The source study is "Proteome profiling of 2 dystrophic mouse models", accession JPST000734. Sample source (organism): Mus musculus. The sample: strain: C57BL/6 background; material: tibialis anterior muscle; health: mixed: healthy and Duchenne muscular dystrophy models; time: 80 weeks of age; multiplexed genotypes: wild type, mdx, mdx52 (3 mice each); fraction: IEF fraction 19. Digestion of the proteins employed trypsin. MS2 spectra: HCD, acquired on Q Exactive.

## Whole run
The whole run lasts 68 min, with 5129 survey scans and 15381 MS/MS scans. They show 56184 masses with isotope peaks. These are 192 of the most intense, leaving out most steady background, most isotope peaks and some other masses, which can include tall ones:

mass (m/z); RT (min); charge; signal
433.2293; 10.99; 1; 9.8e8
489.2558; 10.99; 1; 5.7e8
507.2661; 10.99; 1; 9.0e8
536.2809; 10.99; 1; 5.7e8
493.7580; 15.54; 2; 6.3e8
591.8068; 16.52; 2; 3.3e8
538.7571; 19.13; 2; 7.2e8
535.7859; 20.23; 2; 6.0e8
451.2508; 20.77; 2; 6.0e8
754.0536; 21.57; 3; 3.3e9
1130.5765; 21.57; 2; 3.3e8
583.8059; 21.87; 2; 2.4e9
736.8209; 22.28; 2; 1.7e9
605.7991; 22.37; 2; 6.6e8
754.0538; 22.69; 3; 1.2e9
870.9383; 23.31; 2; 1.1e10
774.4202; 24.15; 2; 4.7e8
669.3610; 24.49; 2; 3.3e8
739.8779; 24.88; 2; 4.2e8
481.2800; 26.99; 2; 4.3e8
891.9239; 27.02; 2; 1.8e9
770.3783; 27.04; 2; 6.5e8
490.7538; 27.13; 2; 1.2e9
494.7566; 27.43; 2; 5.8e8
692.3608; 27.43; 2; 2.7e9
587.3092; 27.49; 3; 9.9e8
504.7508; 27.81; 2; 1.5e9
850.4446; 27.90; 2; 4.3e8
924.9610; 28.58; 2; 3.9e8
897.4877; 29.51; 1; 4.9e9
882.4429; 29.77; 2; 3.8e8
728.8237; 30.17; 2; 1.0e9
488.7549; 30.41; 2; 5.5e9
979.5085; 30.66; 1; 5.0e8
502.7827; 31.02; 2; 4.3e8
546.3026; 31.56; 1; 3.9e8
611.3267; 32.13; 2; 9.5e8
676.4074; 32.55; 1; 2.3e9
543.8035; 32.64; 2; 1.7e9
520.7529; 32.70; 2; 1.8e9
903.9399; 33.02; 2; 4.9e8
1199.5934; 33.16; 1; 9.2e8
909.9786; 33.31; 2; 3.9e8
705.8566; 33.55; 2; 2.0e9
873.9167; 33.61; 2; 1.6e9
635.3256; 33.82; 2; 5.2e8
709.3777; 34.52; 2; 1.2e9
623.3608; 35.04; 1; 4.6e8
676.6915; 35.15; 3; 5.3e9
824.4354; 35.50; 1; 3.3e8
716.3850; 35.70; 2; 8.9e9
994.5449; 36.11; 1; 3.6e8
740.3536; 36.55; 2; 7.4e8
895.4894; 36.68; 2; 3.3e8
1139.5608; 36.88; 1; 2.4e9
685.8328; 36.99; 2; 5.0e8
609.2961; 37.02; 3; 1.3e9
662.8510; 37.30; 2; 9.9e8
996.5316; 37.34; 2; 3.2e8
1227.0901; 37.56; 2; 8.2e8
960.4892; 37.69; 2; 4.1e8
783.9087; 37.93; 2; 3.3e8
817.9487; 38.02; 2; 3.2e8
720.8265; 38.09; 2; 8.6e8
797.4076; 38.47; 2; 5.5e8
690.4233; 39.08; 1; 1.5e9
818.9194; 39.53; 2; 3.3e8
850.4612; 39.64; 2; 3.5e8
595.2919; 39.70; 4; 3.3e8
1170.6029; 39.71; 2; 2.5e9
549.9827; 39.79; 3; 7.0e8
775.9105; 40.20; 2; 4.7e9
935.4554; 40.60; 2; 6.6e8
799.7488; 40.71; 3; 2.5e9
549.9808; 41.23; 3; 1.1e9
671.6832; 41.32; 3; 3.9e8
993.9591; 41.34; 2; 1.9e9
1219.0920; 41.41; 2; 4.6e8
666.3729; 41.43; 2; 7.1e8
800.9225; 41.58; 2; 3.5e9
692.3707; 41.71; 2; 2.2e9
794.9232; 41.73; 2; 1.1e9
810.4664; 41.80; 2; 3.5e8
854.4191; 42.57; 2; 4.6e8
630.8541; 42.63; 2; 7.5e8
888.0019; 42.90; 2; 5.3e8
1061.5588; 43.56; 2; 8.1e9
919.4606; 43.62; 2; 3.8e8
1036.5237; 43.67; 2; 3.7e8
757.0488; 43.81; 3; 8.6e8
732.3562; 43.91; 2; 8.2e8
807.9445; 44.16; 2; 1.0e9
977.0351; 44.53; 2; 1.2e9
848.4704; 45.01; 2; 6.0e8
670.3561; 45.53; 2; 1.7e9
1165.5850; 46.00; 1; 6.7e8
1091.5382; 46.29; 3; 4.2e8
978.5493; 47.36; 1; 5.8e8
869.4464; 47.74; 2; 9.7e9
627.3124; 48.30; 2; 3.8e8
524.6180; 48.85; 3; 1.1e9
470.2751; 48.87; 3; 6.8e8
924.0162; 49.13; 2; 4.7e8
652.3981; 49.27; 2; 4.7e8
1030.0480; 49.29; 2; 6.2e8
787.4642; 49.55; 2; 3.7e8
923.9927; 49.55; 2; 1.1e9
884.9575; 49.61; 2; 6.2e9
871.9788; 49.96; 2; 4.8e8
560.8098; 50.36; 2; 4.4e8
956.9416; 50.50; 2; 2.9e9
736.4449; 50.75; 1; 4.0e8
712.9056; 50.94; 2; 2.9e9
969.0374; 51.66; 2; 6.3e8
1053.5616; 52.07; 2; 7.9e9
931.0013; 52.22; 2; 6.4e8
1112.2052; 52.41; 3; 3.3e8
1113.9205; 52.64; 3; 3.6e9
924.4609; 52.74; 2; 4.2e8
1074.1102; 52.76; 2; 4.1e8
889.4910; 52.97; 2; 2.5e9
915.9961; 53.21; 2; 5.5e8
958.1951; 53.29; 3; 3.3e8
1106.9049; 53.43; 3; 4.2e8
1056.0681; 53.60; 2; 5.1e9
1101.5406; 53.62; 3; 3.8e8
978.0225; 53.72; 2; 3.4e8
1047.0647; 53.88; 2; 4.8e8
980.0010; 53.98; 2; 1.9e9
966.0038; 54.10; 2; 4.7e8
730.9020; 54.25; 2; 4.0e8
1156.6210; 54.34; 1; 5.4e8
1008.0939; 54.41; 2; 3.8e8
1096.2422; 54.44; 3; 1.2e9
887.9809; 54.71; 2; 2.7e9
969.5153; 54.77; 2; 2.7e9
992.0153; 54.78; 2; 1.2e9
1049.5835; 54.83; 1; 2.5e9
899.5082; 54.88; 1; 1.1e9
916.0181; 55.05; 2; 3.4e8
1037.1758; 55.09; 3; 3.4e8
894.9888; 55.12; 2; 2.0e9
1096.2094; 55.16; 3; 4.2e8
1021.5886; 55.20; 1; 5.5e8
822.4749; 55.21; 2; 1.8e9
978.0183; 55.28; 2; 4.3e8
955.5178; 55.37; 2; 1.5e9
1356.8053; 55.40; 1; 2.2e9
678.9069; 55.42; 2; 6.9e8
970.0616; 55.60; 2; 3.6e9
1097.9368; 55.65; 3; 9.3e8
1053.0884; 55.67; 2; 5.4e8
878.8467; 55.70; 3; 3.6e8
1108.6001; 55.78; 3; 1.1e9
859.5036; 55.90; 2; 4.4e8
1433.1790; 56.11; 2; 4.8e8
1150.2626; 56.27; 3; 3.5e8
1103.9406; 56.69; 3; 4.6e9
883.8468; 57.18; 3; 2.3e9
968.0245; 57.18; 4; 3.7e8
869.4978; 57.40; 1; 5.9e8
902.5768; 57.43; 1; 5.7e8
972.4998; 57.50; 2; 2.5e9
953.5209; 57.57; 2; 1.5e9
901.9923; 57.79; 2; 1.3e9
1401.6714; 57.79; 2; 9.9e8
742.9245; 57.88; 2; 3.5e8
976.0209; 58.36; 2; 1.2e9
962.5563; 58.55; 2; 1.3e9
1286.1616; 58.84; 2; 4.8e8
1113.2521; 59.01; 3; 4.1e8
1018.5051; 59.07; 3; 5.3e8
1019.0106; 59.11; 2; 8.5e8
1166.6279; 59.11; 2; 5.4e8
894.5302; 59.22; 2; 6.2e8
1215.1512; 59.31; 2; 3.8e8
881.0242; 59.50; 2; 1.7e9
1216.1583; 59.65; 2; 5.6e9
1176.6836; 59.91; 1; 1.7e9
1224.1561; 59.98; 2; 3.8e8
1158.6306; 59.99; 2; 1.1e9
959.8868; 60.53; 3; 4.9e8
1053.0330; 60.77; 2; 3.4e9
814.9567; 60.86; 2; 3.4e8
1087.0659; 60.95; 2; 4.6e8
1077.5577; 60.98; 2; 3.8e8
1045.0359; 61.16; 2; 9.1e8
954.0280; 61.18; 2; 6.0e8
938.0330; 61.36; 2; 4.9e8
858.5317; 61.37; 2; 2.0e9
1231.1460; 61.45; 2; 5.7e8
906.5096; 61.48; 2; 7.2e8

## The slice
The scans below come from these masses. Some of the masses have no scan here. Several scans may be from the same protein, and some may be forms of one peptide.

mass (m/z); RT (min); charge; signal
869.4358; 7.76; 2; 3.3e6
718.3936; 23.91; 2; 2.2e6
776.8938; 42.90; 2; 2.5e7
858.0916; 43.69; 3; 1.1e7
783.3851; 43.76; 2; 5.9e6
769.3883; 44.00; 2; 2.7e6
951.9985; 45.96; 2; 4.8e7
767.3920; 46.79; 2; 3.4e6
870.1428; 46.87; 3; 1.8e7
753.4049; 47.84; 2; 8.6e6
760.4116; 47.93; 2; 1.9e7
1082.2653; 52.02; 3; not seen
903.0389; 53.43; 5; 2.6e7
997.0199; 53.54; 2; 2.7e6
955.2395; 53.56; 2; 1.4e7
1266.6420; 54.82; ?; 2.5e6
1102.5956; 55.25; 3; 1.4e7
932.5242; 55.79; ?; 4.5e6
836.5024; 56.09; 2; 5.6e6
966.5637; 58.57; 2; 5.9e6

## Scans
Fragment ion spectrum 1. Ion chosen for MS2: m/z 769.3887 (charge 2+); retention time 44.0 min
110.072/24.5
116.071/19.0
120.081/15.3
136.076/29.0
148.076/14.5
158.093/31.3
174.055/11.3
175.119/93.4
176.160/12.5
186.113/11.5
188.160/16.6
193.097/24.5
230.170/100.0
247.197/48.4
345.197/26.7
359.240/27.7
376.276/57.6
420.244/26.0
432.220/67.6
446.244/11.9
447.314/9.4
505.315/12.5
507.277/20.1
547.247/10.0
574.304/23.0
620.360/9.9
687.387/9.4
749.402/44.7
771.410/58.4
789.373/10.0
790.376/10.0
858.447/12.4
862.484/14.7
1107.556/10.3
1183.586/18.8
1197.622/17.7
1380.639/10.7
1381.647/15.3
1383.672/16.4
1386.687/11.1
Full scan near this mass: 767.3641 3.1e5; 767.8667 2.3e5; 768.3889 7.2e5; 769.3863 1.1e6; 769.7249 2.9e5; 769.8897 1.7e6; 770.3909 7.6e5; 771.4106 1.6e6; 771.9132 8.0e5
Fragment annotation:
| m/z | ion |
|---|---|
| 175.119 | y1 +R |
| 432.220 | y3 +QE |
| 547.247 | y4 +D |
| 789.373 | y6 +LE |
| 420.244 | b1 +(+229.16)-W(+3.99) |
| 507.277 | b2 +S |
| 620.360 | b3 +L |
| 749.402 | b4 +E |
| 862.484 | b5 +L |
| 158.093 | y1-NH3 |
| 230.170 | cleaved tag |
| 790.376 | y6+i |
Peptide call: (+229.16)-W(+3.99)SLELEDQER
Reliability: high
From: Nuclear pore glycoprotein p62 (Nup62, Q63850)

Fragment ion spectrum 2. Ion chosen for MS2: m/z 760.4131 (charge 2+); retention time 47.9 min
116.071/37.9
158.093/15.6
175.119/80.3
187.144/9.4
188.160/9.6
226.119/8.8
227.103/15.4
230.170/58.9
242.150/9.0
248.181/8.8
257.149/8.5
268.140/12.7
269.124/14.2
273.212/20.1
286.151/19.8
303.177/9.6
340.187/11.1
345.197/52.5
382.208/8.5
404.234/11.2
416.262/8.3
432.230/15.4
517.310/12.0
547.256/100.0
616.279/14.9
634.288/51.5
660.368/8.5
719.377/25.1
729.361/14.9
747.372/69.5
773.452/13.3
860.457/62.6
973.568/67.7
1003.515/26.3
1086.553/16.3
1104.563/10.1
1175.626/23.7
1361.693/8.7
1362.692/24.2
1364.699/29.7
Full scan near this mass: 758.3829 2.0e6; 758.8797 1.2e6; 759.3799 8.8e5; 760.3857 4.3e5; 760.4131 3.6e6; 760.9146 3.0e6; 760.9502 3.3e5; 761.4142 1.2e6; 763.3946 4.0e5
Fragment annotation:
| m/z | ion |
|---|---|
| 175.119 | y1 +R |
| 303.177 | y2 +Q |
| 416.262 | y3 +L |
| 517.310 | y4 +T |
| 660.368 | y5 +E(+14.02) |
| 773.452 | y6 +L |
| 973.568 | y8 +SI |
| 1175.626 | y10 +SD |
| 345.197 | b1 +(+229.16)-D |
| 432.230 | b2 +S |
| 547.256 | b3 +D |
| 634.288 | b4 +S |
| 747.372 | b5 +I |
| 860.457 | b6 +L |
| 1003.515 | b7 +E(+14.02) |
| 1104.563 | b8 +T |
| 158.093 | y1-NH3 |
| 286.151 | y2-NH3 |
| 616.279 | b4-H2O |
| 729.361 | b5-H2O |
| 1086.553 | b8-H2O |
| 404.234 | a2 |
| 719.377 | a5 |
| 242.150 | int LQ |
| 257.149 | int LE(+14.02) |
| 230.170 | cleaved tag |
Peptide call: (+229.16)-DSDSILE(+14.02)TLQR
Reliability: high
From: NADH dehydrogenase [ubiquinone] flavoprotein 2, mitochondrial (Ndufv2, Q9D6J6)

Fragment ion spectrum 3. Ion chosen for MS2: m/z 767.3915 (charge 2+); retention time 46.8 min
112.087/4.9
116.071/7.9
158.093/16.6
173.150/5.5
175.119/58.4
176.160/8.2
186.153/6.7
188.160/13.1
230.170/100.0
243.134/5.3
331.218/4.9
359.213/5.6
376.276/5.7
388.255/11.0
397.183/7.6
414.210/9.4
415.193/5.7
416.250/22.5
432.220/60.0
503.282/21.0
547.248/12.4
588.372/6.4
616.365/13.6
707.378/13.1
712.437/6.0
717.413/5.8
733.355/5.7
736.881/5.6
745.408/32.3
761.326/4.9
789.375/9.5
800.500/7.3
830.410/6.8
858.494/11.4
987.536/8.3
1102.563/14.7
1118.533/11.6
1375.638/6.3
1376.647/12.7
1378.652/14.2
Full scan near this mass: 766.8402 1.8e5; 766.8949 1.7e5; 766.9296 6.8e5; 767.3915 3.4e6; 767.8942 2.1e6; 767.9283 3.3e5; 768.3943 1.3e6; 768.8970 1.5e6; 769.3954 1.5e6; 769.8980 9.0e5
Relative to scan 1, this peptide measures about 3.99 Da lighter. The peaks in common include that scan's y1, y3, y4 and y6. Shifted by that mass: that scan's b1 to 416.250, b2 to 503.282, b3 to 616.365, b4 to 745.408, b5 to 858.494.
Fragment annotation:
| m/z | ion |
|---|---|
| 175.119 | y1 +R |
| 432.220 | y3 +QE |
| 547.248 | y4 +D |
| 789.375 | y6 +LE |
| 1118.533 | y9 +SLE |
| 416.250 | b1 +(+229.16)-W |
| 503.282 | b2 +S |
| 616.365 | b3 +L |
| 745.408 | b4 +E |
| 858.494 | b5 +L |
| 987.536 | b6 +E |
| 1102.563 | b7 +D |
| 158.093 | y1-NH3 |
| 414.210 | y3-H2O |
| 415.193 | y3-NH3 |
| 388.255 | a1 |
| 588.372 | a3 |
| 717.413 | a4 |
| 243.134 | int LE |
| 112.087 | Imm-R-NH3 |
| 230.170 | cleaved tag |
Peptide call: (+229.16)-WSLELEDQER
Reliability: very high
From: Nuclear pore glycoprotein p62 (Nup62, Q63850)

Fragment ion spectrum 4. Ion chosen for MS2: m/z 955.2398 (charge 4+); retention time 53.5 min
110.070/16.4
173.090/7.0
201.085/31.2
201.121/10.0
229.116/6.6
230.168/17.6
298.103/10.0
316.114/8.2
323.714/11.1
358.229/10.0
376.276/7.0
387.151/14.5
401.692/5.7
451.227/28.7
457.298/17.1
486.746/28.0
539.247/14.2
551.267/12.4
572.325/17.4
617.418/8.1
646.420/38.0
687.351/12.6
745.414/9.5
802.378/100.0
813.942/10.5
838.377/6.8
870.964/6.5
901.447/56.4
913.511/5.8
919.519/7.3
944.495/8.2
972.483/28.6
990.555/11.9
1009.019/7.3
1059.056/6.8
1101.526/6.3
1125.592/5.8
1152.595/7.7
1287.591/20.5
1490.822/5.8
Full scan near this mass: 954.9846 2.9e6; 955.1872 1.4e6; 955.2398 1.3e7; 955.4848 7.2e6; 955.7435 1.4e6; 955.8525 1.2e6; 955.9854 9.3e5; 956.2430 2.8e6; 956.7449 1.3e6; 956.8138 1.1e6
Fragment annotation:
| m/z | ion |
|---|---|
| 646.420 | y4 |
| 323.714 | y4²⁺ |
| 919.519 | y7 +TGD |
| 990.555 | y8 +A |
| 745.414 | y13²⁺ |
| 813.942 | y14²⁺ +H |
| 870.964 | y15²⁺ +N |
| 944.495 | y16²⁺ +F |
| 1009.019 | y17²⁺ +E |
| 1152.595 | y20²⁺ +STV |
| 358.229 | b2 +(+229.16)-GA |
| 457.298 | b3 +V |
| 572.325 | b4 +D |
| 687.351 | b5 +D |
| 802.378 | b6 +D |
| 901.447 | b7 +V |
| 972.483 | b8 +A |
| 1101.526 | b9 +E |
| 1287.591 | b11 +AD |
| 173.090 | int AT |
| 201.085 | int AE |
| 201.121 | int IS |
| 229.116 | int DI |
| 298.103 | int EAD-H2O |
| 316.114 | int EAD |
| 387.151 | int AEAD |
| 110.070 | Imm-H |
| 230.168 | cleaved tag |
Peptide call: (+229.16)-GAVDDDVAEADIISTVEFNHSGELLATGDK(+229.16)GGR picked at isotope +1
Reliability: very high
From: Serine/threonine-protein phosphatase 2A 55 kDa regulatory subunit B alpha isoform (Ppp2r2a, Q6P1F6)

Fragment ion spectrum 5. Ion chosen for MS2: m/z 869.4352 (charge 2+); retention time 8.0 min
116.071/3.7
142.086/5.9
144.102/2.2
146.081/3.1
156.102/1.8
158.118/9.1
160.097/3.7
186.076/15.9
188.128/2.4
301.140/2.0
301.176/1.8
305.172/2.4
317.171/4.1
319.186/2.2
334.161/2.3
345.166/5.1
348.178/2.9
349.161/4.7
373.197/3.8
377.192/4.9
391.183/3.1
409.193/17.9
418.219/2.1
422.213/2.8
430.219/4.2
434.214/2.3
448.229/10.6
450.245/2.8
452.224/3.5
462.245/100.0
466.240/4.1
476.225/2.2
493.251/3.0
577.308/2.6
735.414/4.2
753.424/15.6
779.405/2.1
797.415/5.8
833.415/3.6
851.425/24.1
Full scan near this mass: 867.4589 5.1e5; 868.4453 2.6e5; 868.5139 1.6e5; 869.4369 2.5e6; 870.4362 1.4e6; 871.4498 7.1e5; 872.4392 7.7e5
Fragment annotation: -
Peptide call: no peptide assigned

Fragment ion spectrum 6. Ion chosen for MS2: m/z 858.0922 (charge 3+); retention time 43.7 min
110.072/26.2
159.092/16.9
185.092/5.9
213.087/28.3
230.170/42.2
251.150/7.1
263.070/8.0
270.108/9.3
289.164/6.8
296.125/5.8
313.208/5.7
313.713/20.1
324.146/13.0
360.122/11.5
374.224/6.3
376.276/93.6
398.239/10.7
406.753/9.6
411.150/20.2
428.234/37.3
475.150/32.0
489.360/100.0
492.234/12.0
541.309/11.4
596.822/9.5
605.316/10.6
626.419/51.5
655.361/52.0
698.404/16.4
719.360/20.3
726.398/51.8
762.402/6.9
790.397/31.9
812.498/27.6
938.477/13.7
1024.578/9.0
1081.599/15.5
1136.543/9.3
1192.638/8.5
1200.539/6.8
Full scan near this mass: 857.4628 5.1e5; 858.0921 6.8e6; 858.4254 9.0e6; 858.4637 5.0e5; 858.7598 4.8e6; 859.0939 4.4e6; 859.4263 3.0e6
Fragment annotation:
| m/z | ion |
|---|---|
| 376.276 | y1 +K(+229.16) |
| 489.360 | y2 +L |
| 626.419 | y3 +H |
| 313.713 | y3²⁺ |
| 812.498 | y4 +W |
| 406.753 | y4²⁺ |
| 1024.578 | y6 +PD |
| 1081.599 | y7 +G |
| 541.309 | y7²⁺ |
| 492.234 | b2 +(+229.16)-M(+15.99)D |
| 605.316 | b3 +I |
| 719.360 | b4 +N |
| 790.397 | b5 +A |
| 398.239 | y4-NH3²⁺ |
| 1192.638 | y8-NH3 |
| 596.822 | y8-NH3²⁺ |
| 428.234 | b2-CH4SO |
| 655.361 | b4-CH4SO |
| 726.398 | b5-CH4SO |
| 938.477 | b7-CH4SO |
| 1200.539 | b9-CH4SO |
| 762.402 | a5 |
| 185.092 | int PD-CO |
| 213.087 | int PD |
| 251.150 | int HL |
| 263.070 | int DM(+15.99) |
| 270.108 | int GPD |
| 324.146 | int WH |
| 360.122 | int PDM(+15.99) |
| 475.150 | int PDM(+15.99)D |
| 110.072 | Imm-H |
| 159.092 | Imm-W |
| 230.170 | cleaved tag |
Peptide call: (+229.16)-M(+15.99)DINAPDM(+15.99)DVQGPDWHLK(+229.16)
Reliability: very high
From: AHNAK nucleoprotein (Ahnak, E9Q616)

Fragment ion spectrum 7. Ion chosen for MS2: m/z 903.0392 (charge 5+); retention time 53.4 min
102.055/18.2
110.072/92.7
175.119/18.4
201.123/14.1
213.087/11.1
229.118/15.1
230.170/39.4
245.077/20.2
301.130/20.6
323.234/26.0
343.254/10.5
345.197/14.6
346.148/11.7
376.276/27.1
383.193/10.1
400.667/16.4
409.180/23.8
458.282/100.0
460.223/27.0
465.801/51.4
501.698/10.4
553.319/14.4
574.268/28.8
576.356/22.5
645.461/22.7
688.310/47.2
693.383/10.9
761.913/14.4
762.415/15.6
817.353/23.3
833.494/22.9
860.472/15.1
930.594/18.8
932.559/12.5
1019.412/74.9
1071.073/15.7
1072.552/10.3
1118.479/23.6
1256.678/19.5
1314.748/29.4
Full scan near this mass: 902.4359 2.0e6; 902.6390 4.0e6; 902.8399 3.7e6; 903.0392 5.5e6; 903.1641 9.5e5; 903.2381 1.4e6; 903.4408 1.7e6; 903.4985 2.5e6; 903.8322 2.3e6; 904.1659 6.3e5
Fragment annotation:
| m/z | ion |
|---|---|
| 175.119 | y1 +R |
| 645.461 | y3 +K(+229.16)L |
| 323.234 | y3²⁺ |
| 930.594 | y6 +LGD |
| 465.801 | y6²⁺ |
| 345.197 | b1 +(+229.16)-D |
| 460.223 | b2 +D |
| 574.268 | b3 +N |
| 688.310 | b4 +N |
| 817.353 | b5 +E |
| 1019.412 | b7 +SD |
| 1118.479 | b8 +V |
| 201.123 | int SL |
| 229.118 | int VE |
| 245.077 | int DE |
| 301.130 | int YH |
| 102.055 | Imm-E |
| 110.072 | Imm-H |
| 230.170 | cleaved tag |
Peptide call: (+229.16)-DDNNESDVVESLDEIYHTGTFAQIHEM(+15.99)QDLGDK(+229.16)LR picked at isotope +3
Reliability: moderate
From: Lon protease homolog, mitochondrial (Lonp1, Q8CGK3), if the peptide is right

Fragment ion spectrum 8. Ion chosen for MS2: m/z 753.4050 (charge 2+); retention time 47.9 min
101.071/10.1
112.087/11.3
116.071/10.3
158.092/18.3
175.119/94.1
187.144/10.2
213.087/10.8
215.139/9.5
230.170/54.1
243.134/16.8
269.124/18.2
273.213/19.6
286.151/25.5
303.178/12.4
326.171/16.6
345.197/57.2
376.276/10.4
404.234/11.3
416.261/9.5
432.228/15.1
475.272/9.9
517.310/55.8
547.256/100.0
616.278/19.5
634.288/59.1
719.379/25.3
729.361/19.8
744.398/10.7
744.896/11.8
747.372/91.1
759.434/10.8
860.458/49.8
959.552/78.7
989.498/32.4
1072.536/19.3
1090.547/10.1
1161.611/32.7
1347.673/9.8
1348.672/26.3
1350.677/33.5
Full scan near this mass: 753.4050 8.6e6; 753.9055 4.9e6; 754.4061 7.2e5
Compared with scan 2, this peptide measures about 14.02 Da lighter. Shared peaks include scan 2's b3, b4, b5, b6, y1, y2, y3 and y4. Shifted by that mass: that scan's b7 to 989.498, b8 to 1090.547, y6 to 759.434, y8 to 959.552, y10 to 1161.611.
Fragment annotation:
| m/z | ion |
|---|---|
| 175.119 | y1 +R |
| 303.178 | y2 +Q |
| 416.261 | y3 +L |
| 517.310 | y4 +T |
| 759.434 | y6 +LE |
| 959.552 | y8 +SI |
| 1161.611 | y10 +SD |
| 345.197 | b1 +(+229.16)-D |
| 432.228 | b2 +S |
| 547.256 | b3 +D |
| 634.288 | b4 +S |
| 747.372 | b5 +I |
| 860.458 | b6 +L |
| 989.498 | b7 +E |
| 1090.547 | b8 +T |
| 158.092 | y1-NH3 |
| 286.151 | y2-NH3 |
| 616.278 | b4-H2O |
| 729.361 | b5-H2O |
| 1072.536 | b8-H2O |
| 404.234 | a2 |
| 719.379 | a5 |
| 744.398 | prec-H2O²⁺ |
| 744.896 | prec-NH3²⁺ |
| 187.144 | int TL-CO |
| 215.139 | int TL |
| 243.134 | int LE |
| 101.071 | Imm-Q |
| 112.087 | Imm-R-NH3 |
| 230.170 | cleaved tag |
Peptide call: (+229.16)-DSDSILETLQR
Reliability: very high
From: NADH dehydrogenase [ubiquinone] flavoprotein 2, mitochondrial (Ndufv2, Q9D6J6)

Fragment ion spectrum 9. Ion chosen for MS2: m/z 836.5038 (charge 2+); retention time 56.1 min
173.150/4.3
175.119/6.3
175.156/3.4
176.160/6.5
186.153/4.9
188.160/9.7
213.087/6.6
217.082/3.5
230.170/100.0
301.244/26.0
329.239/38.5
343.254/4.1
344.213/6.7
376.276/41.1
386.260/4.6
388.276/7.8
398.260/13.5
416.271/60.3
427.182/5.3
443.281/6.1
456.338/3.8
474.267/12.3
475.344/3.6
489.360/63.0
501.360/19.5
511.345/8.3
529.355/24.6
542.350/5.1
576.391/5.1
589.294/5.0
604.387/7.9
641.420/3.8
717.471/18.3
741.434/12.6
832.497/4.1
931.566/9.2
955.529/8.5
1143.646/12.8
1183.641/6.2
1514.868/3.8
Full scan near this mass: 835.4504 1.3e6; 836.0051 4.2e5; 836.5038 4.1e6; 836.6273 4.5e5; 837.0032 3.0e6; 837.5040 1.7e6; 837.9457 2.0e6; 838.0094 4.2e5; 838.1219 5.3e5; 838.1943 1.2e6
Fragment annotation:
| m/z | ion |
|---|---|
| 376.276 | y1 +K(+229.16) |
| 489.360 | y2 +L |
| 604.387 | y3 +D |
| 717.471 | y4 +L |
| 832.497 | y5 +D |
| 931.566 | y6 +V |
| 1143.646 | y8 +PD |
| 329.239 | b1 +(+229.16)-V |
| 416.271 | b2 +S |
| 529.355 | b3 +L |
| 741.434 | b5 +PD |
| 955.529 | b7 +VD |
| 1183.641 | b9 +LD |
| 398.260 | b2-H2O |
| 511.345 | b3-H2O |
| 301.244 | a1 |
| 388.276 | a2 |
| 501.360 | a3 |
| 213.087 | int PD |
| 427.182 | int PDVD |
| 230.170 | cleaved tag |
Peptide call: (+229.16)-VSLPDVDLDLK(+229.16)
Reliability: very high
From: AHNAK nucleoprotein (Ahnak, E9Q616)

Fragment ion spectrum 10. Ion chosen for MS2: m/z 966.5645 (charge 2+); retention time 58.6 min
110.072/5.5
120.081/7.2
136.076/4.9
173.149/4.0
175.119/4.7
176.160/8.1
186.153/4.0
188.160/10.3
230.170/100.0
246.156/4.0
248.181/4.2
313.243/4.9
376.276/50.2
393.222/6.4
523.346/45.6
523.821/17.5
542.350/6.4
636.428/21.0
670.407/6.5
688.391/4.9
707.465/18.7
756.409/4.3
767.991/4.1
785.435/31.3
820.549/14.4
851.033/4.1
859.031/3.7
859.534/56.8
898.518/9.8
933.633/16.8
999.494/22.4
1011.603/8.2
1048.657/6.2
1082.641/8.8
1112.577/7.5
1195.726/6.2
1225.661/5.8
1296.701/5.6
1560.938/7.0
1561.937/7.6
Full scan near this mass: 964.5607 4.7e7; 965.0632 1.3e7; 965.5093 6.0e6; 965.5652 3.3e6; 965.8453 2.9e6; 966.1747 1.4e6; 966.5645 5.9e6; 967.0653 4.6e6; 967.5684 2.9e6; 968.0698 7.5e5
Fragment annotation:
| m/z | ion |
|---|---|
| 376.276 | y1 +K(+229.16) |
| 523.346 | y2 +F |
| 636.428 | y3 +I |
| 707.465 | y4 +A |
| 820.549 | y5 +L |
| 933.633 | y6 +I |
| 1048.657 | y7 +D |
| 859.534 | y11²⁺ |
| 756.409 | b5 |
| 999.494 | b7 +QD |
| 1112.577 | b8 +I |
| 1225.661 | b9 +L |
| 1296.701 | b10 +A |
| 542.350 | int PSK(+229.16) |
| 670.407 | int PSK(+229.16)Q |
| 785.435 | int PSK(+229.16)QD |
| 898.518 | int PSK(+229.16)QDI |
| 120.081 | Imm-F |
| 230.170 | cleaved tag |
Peptide call: (+42.01)-GDPSK(+229.16)QDILAIFK(+229.16)
Reliability: very high
From: ADP-ribosylation factor GTPase-activating protein 3 (Arfgap3, Q9D8S3)

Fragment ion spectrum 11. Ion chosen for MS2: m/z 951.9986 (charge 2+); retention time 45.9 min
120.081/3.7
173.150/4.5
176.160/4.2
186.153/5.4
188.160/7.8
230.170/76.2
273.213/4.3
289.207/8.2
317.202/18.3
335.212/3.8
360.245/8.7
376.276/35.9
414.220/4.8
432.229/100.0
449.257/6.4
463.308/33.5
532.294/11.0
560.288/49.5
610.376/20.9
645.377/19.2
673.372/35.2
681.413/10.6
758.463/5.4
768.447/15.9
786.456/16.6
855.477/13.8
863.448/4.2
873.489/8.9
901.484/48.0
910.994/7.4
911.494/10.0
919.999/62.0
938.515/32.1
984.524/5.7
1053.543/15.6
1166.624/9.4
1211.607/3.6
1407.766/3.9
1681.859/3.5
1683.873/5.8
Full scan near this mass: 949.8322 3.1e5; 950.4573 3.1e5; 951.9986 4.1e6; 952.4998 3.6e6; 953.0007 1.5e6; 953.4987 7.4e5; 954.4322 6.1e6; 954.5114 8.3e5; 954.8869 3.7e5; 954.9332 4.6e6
Fragment annotation:
| m/z | ion |
|---|---|
| 376.276 | y1 +K(+229.16) |
| 463.308 | y2 +S |
| 610.376 | y3 +F |
| 681.413 | y4 +A |
| 768.447 | y5 +S |
| 855.477 | y6 +S |
| 317.202 | b1 +(+229.16)-S |
| 432.229 | b2 +D |
| 560.288 | b3 +Q |
| 673.372 | b4 +L |
| 786.456 | b5 +L |
| 901.484 | b6 +D |
| 938.515 | y7-CH4SO |
| 1053.543 | y8-CH4SO |
| 1166.624 | y9-CH4SO |
| 1407.766 | y11-CH4SO |
| 414.220 | b2-H2O |
| 984.524 | b7-CH4SO |
| 289.207 | a1 |
| 532.294 | a3 |
| 645.377 | a4 |
| 758.463 | a5 |
| 873.489 | a6 |
| 919.999 | prec-CH4SO²⁺ |
| 120.081 | Imm-F |
| 230.170 | cleaved tag |
Peptide call: (+229.16)-SDQLLDM(+15.99)SSAFSK(+229.16)
Reliability: very high
From: Vesicle-associated membrane protein 5 (Vamp5, Q9Z2P8)

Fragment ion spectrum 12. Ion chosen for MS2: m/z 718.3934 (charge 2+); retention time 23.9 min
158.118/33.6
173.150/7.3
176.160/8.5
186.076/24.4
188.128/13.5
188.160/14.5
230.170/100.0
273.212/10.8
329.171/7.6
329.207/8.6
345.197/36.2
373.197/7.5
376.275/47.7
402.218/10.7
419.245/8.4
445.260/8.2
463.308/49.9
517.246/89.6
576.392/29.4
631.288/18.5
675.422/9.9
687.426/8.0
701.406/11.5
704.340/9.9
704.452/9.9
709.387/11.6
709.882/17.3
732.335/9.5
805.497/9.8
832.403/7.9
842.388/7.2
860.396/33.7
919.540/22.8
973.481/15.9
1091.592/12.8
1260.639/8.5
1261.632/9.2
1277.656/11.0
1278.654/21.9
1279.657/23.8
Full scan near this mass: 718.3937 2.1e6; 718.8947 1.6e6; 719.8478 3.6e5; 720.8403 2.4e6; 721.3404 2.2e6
Fragment annotation:
| m/z | ion |
|---|---|
| 376.275 | y1 +K(+229.16) |
| 463.308 | y2 +S |
| 576.392 | y3 +L |
| 704.452 | y4 +Q |
| 805.497 | y5 +T |
| 919.540 | y6 +N |
| 1091.592 | y8 +GN(+0.98) |
| 345.197 | b1 +(+229.16)-D |
| 402.218 | b2 +G |
| 517.246 | b3 +N(+0.98) |
| 631.288 | b4 +N |
| 732.335 | b5 +T |
| 860.396 | b6 +Q |
| 973.481 | b7 +L |
| 687.426 | y4-NH3 |
| 842.388 | b6-H2O |
| 704.340 | a5 |
| 832.403 | a6 |
| 709.387 | prec-H2O²⁺ |
| 709.882 | prec-NH3²⁺ |
| 230.170 | cleaved tag |
Peptide call: (+229.16)-DGN(+0.98)NTQLSK(+229.16)
Reliability: very high
From: Protein S100-A11 (S100a11, P50543)

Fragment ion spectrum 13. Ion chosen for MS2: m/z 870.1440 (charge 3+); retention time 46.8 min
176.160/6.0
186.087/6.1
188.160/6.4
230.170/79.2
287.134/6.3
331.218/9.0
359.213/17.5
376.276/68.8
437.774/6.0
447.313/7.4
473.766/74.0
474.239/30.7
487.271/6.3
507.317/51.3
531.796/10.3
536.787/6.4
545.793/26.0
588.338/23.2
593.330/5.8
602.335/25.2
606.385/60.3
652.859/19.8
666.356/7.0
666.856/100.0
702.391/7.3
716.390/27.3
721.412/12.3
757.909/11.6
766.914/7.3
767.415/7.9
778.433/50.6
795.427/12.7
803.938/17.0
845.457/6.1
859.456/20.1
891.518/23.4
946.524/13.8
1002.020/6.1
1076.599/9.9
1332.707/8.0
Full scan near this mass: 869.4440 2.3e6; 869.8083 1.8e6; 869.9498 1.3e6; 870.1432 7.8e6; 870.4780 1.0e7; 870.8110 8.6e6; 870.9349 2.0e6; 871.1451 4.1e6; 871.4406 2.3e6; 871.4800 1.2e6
Fragment annotation:
| m/z | ion |
|---|---|
| 376.276 | y1 +K(+229.16) |
| 507.317 | y2 +M |
| 606.385 | y3 +V |
| 721.412 | y4 +D |
| 778.433 | y5 +G |
| 891.518 | y6 +L |
| 1076.599 | y8 +GQ |
| 359.213 | b1 +(+229.16)-E |
| 474.239 | b2 +D |
| 946.524 | b4 +K(+229.16)D |
| 473.766 | b4²⁺ |
| 545.793 | b6²⁺ +GS |
| 602.335 | b7²⁺ +L |
| 1332.707 | b8 +E |
| 666.856 | b8²⁺ |
| 716.390 | b9²⁺ +V |
| 766.914 | b10²⁺ +T |
| 795.427 | b11²⁺ +G |
| 859.456 | b12²⁺ +Q |
| 1002.020 | b15²⁺ +LGD |
| 536.787 | b6-H2O²⁺ |
| 593.330 | b7-H2O²⁺ |
| 757.909 | b10-H2O²⁺ |
| 331.218 | a1 |
| 186.087 | int GQ |
| 287.134 | int TGQ |
| 230.170 | cleaved tag |
| 767.415 | b10²⁺+i |
Peptide call: (+229.16)-EDK(+229.16)DGSLEVTGQLGDVMK(+229.16)
Reliability: very high
From: Lon protease homolog, mitochondrial (Lonp1, Q8CGK3)

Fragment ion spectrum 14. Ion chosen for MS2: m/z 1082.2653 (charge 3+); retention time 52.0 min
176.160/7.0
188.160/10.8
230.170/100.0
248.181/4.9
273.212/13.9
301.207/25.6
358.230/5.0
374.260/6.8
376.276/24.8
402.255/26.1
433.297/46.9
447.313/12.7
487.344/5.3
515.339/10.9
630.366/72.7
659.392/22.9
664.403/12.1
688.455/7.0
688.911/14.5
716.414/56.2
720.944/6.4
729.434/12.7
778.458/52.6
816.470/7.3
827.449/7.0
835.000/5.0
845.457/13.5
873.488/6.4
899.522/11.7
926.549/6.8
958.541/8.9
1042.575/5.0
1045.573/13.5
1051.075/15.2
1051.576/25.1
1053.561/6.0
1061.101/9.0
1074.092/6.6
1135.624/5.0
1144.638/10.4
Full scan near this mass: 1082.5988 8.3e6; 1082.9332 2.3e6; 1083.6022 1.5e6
Fragment annotation:
| m/z | ion |
|---|---|
| 376.276 | y1 +K(+229.16) |
| 433.297 | y2 +G |
| 659.392 | y4 +PE |
| 716.414 | y5 +G |
| 845.457 | y6 +E |
| 958.541 | y7 +L |
| 1045.573 | y8 +S |
| 1144.638 | y9 +V |
| 301.207 | b1 +(+229.16)-A |
| 402.255 | b2 +T |
| 515.339 | b3 +I |
| 630.366 | b4 +D |
| 729.434 | b5 +V |
| 816.470 | b6 +S |
| 873.488 | b7 +G |
| 664.403 | b9²⁺ +PK(+229.16) |
| 720.944 | b10²⁺ +L |
| 778.458 | b11²⁺ +D |
| 835.000 | b12²⁺ +I |
| 899.522 | b13²⁺ +E |
| 1051.075 | b16²⁺ +TSD |
| 827.449 | y6-H2O |
| 273.212 | a1 |
| 374.260 | a2 |
| 487.344 | a3 |
| 230.170 | cleaved tag |
| 1051.576 | b16²⁺+i |
Peptide call: (+229.16)-ATIDVSGPK(+229.16)LDIETSDVSLEGPEGK(+229.16)
Reliability: very high
From: AHNAK nucleoprotein (Ahnak, E9Q616)

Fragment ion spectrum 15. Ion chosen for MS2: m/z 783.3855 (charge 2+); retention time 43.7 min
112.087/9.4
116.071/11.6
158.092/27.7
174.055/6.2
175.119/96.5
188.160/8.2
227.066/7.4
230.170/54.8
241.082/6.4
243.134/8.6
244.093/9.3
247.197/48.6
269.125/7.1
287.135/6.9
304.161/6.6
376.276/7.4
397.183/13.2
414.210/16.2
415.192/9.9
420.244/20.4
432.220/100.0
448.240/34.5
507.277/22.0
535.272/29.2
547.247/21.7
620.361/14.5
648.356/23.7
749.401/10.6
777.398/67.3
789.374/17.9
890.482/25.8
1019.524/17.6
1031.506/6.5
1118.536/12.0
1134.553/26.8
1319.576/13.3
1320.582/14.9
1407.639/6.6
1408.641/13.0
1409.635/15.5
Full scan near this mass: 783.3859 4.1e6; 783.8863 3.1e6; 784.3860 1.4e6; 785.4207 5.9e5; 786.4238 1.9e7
Relative to scan 3, the neutral mass is about 31.99 Da heavier. Shared peaks include that scan's y1, y3, y4, y6 and y9. Moved by the same mass: scan 3's b1 to 448.240, b2 to 535.272, b3 to 648.356, b4 to 777.398, b5 to 890.482.
Fragment annotation:
| m/z | ion |
|---|---|
| 175.119 | y1 +R |
| 304.161 | y2 +E |
| 432.220 | y3 +Q |
| 547.247 | y4 +D |
| 789.374 | y6 +LE |
| 1031.506 | y8 +LE |
| 1118.536 | y9 +S |
| 448.240 | b1 +(+229.16)-W(+31.99) |
| 535.272 | b2 +S |
| 648.356 | b3 +L |
| 777.398 | b4 +E |
| 890.482 | b5 +L |
| 1019.524 | b6 +E |
| 1134.553 | b7 +D |
| 158.092 | y1-NH3 |
| 287.135 | y2-NH3 |
| 414.210 | y3-H2O |
| 415.192 | y3-NH3 |
| 420.244 | a1 |
| 507.277 | a2 |
| 620.361 | a3 |
| 749.401 | a4 |
| 243.134 | int LE |
| 244.093 | int DQ |
| 112.087 | Imm-R-NH3 |
| 230.170 | cleaved tag |
Peptide call: (+229.16)-W(+31.99)SLELEDQER
Reliability: high
From: Nuclear pore glycoprotein p62 (Nup62, Q63850)

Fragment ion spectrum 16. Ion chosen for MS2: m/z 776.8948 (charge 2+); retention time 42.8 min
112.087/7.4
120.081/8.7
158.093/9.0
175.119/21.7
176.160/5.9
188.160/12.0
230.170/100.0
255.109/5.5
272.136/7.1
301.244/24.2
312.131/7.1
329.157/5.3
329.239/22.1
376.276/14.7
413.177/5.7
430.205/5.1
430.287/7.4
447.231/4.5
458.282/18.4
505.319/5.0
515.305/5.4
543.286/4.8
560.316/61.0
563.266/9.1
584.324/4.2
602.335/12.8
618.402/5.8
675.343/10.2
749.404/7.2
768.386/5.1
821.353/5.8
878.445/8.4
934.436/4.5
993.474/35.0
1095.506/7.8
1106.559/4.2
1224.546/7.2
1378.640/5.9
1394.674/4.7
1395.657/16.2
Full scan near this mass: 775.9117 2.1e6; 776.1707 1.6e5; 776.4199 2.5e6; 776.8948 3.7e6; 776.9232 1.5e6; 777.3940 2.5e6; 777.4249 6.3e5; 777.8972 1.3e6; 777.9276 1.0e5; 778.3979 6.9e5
Fragment annotation:
| m/z | ion |
|---|---|
| 175.119 | y1 +R |
| 447.231 | y4 +TGN |
| 560.316 | y5 +L |
| 675.343 | y6 +D |
| 1095.506 | y10 |
| 1224.546 | y11 +E |
| 329.239 | b1 +(+229.16)-V |
| 458.282 | b2 +E |
| 515.305 | b3 +G |
| 602.335 | b4 +S |
| 749.404 | b5 +F |
| 878.445 | b6 +E |
| 993.474 | b7 +D |
| 1106.559 | b8 +L |
| 158.093 | y1-NH3 |
| 272.136 | y2-NH3 |
| 329.157 | y3-NH3 |
| 430.205 | y4-NH3 |
| 543.286 | y5-NH3 |
| 934.436 | y8-NH3 |
| 584.324 | b4-H2O |
| 301.244 | a1 |
| 430.287 | a2 |
| 768.386 | prec-NH3²⁺ |
| 112.087 | Imm-R-NH3 |
| 120.081 | Imm-F |
| 230.170 | cleaved tag |
Peptide call: (+229.16)-VEGSFEDLTGNR
Reliability: very high
From: Mannose-binding protein C (Mbl2, P41317)

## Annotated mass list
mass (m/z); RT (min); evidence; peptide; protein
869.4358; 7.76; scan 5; not assigned; -
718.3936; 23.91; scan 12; (+229.16)-DGN(+0.98)NTQLSK(+229.16); S100a11
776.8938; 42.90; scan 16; (+229.16)-VEGSFEDLTGNR; Mbl2
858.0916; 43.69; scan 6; (+229.16)-M(+15.99)DINAPDM(+15.99)DVQGPDWHLK(+229.16); Ahnak
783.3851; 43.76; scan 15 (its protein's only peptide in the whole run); (+229.16)-W(+31.99)SLELEDQER; Nup62 (rests on one peptide)
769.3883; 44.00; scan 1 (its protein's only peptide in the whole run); (+229.16)-W(+3.99)SLELEDQER; Nup62 (rests on one peptide)
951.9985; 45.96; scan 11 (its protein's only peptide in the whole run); (+229.16)-SDQLLDM(+15.99)SSAFSK(+229.16); Vamp5 (rests on one peptide)
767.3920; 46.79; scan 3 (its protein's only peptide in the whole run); (+229.16)-WSLELEDQER; Nup62 (rests on one peptide)
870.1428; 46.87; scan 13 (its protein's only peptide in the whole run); (+229.16)-EDK(+229.16)DGSLEVTGQLGDVMK(+229.16); Lonp1 (rests on one peptide)
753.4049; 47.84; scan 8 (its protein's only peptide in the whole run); (+229.16)-DSDSILETLQR; Ndufv2 (rests on one peptide)
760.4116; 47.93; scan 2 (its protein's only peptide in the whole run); (+229.16)-DSDSILE(+14.02)TLQR; Ndufv2 (rests on one peptide)
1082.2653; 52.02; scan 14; (+229.16)-ATIDVSGPK(+229.16)LDIETSDVSLEGPEGK(+229.16); Ahnak
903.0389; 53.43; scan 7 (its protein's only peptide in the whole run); (+229.16)-DDNNESDVVESLDEIYHTGTFAQIHEM(+15.99)QDLGDK(+229.16)LR picked at isotope +3 (uncertain); Lonp1, if the peptide is right (rests on one peptide)
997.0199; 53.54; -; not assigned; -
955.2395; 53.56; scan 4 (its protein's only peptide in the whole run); (+229.16)-GAVDDDVAEADIISTVEFNHSGELLATGDK(+229.16)GGR picked at isotope +1; Ppp2r2a (rests on one peptide)
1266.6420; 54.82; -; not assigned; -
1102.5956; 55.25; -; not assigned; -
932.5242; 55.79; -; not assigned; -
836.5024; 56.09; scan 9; (+229.16)-VSLPDVDLDLK(+229.16); Ahnak
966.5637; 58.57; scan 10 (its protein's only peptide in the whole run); (+42.01)-GDPSK(+229.16)QDILAIFK(+229.16); Arfgap3 (rests on one peptide)

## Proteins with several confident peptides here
- Scans 6, 9 and 14: 3 peptides of AHNAK nucleoprotein (Ahnak, E9Q616). These scans cover residues 1066-1076, 1152-1176 and 1359-1376 of its 5656 residues.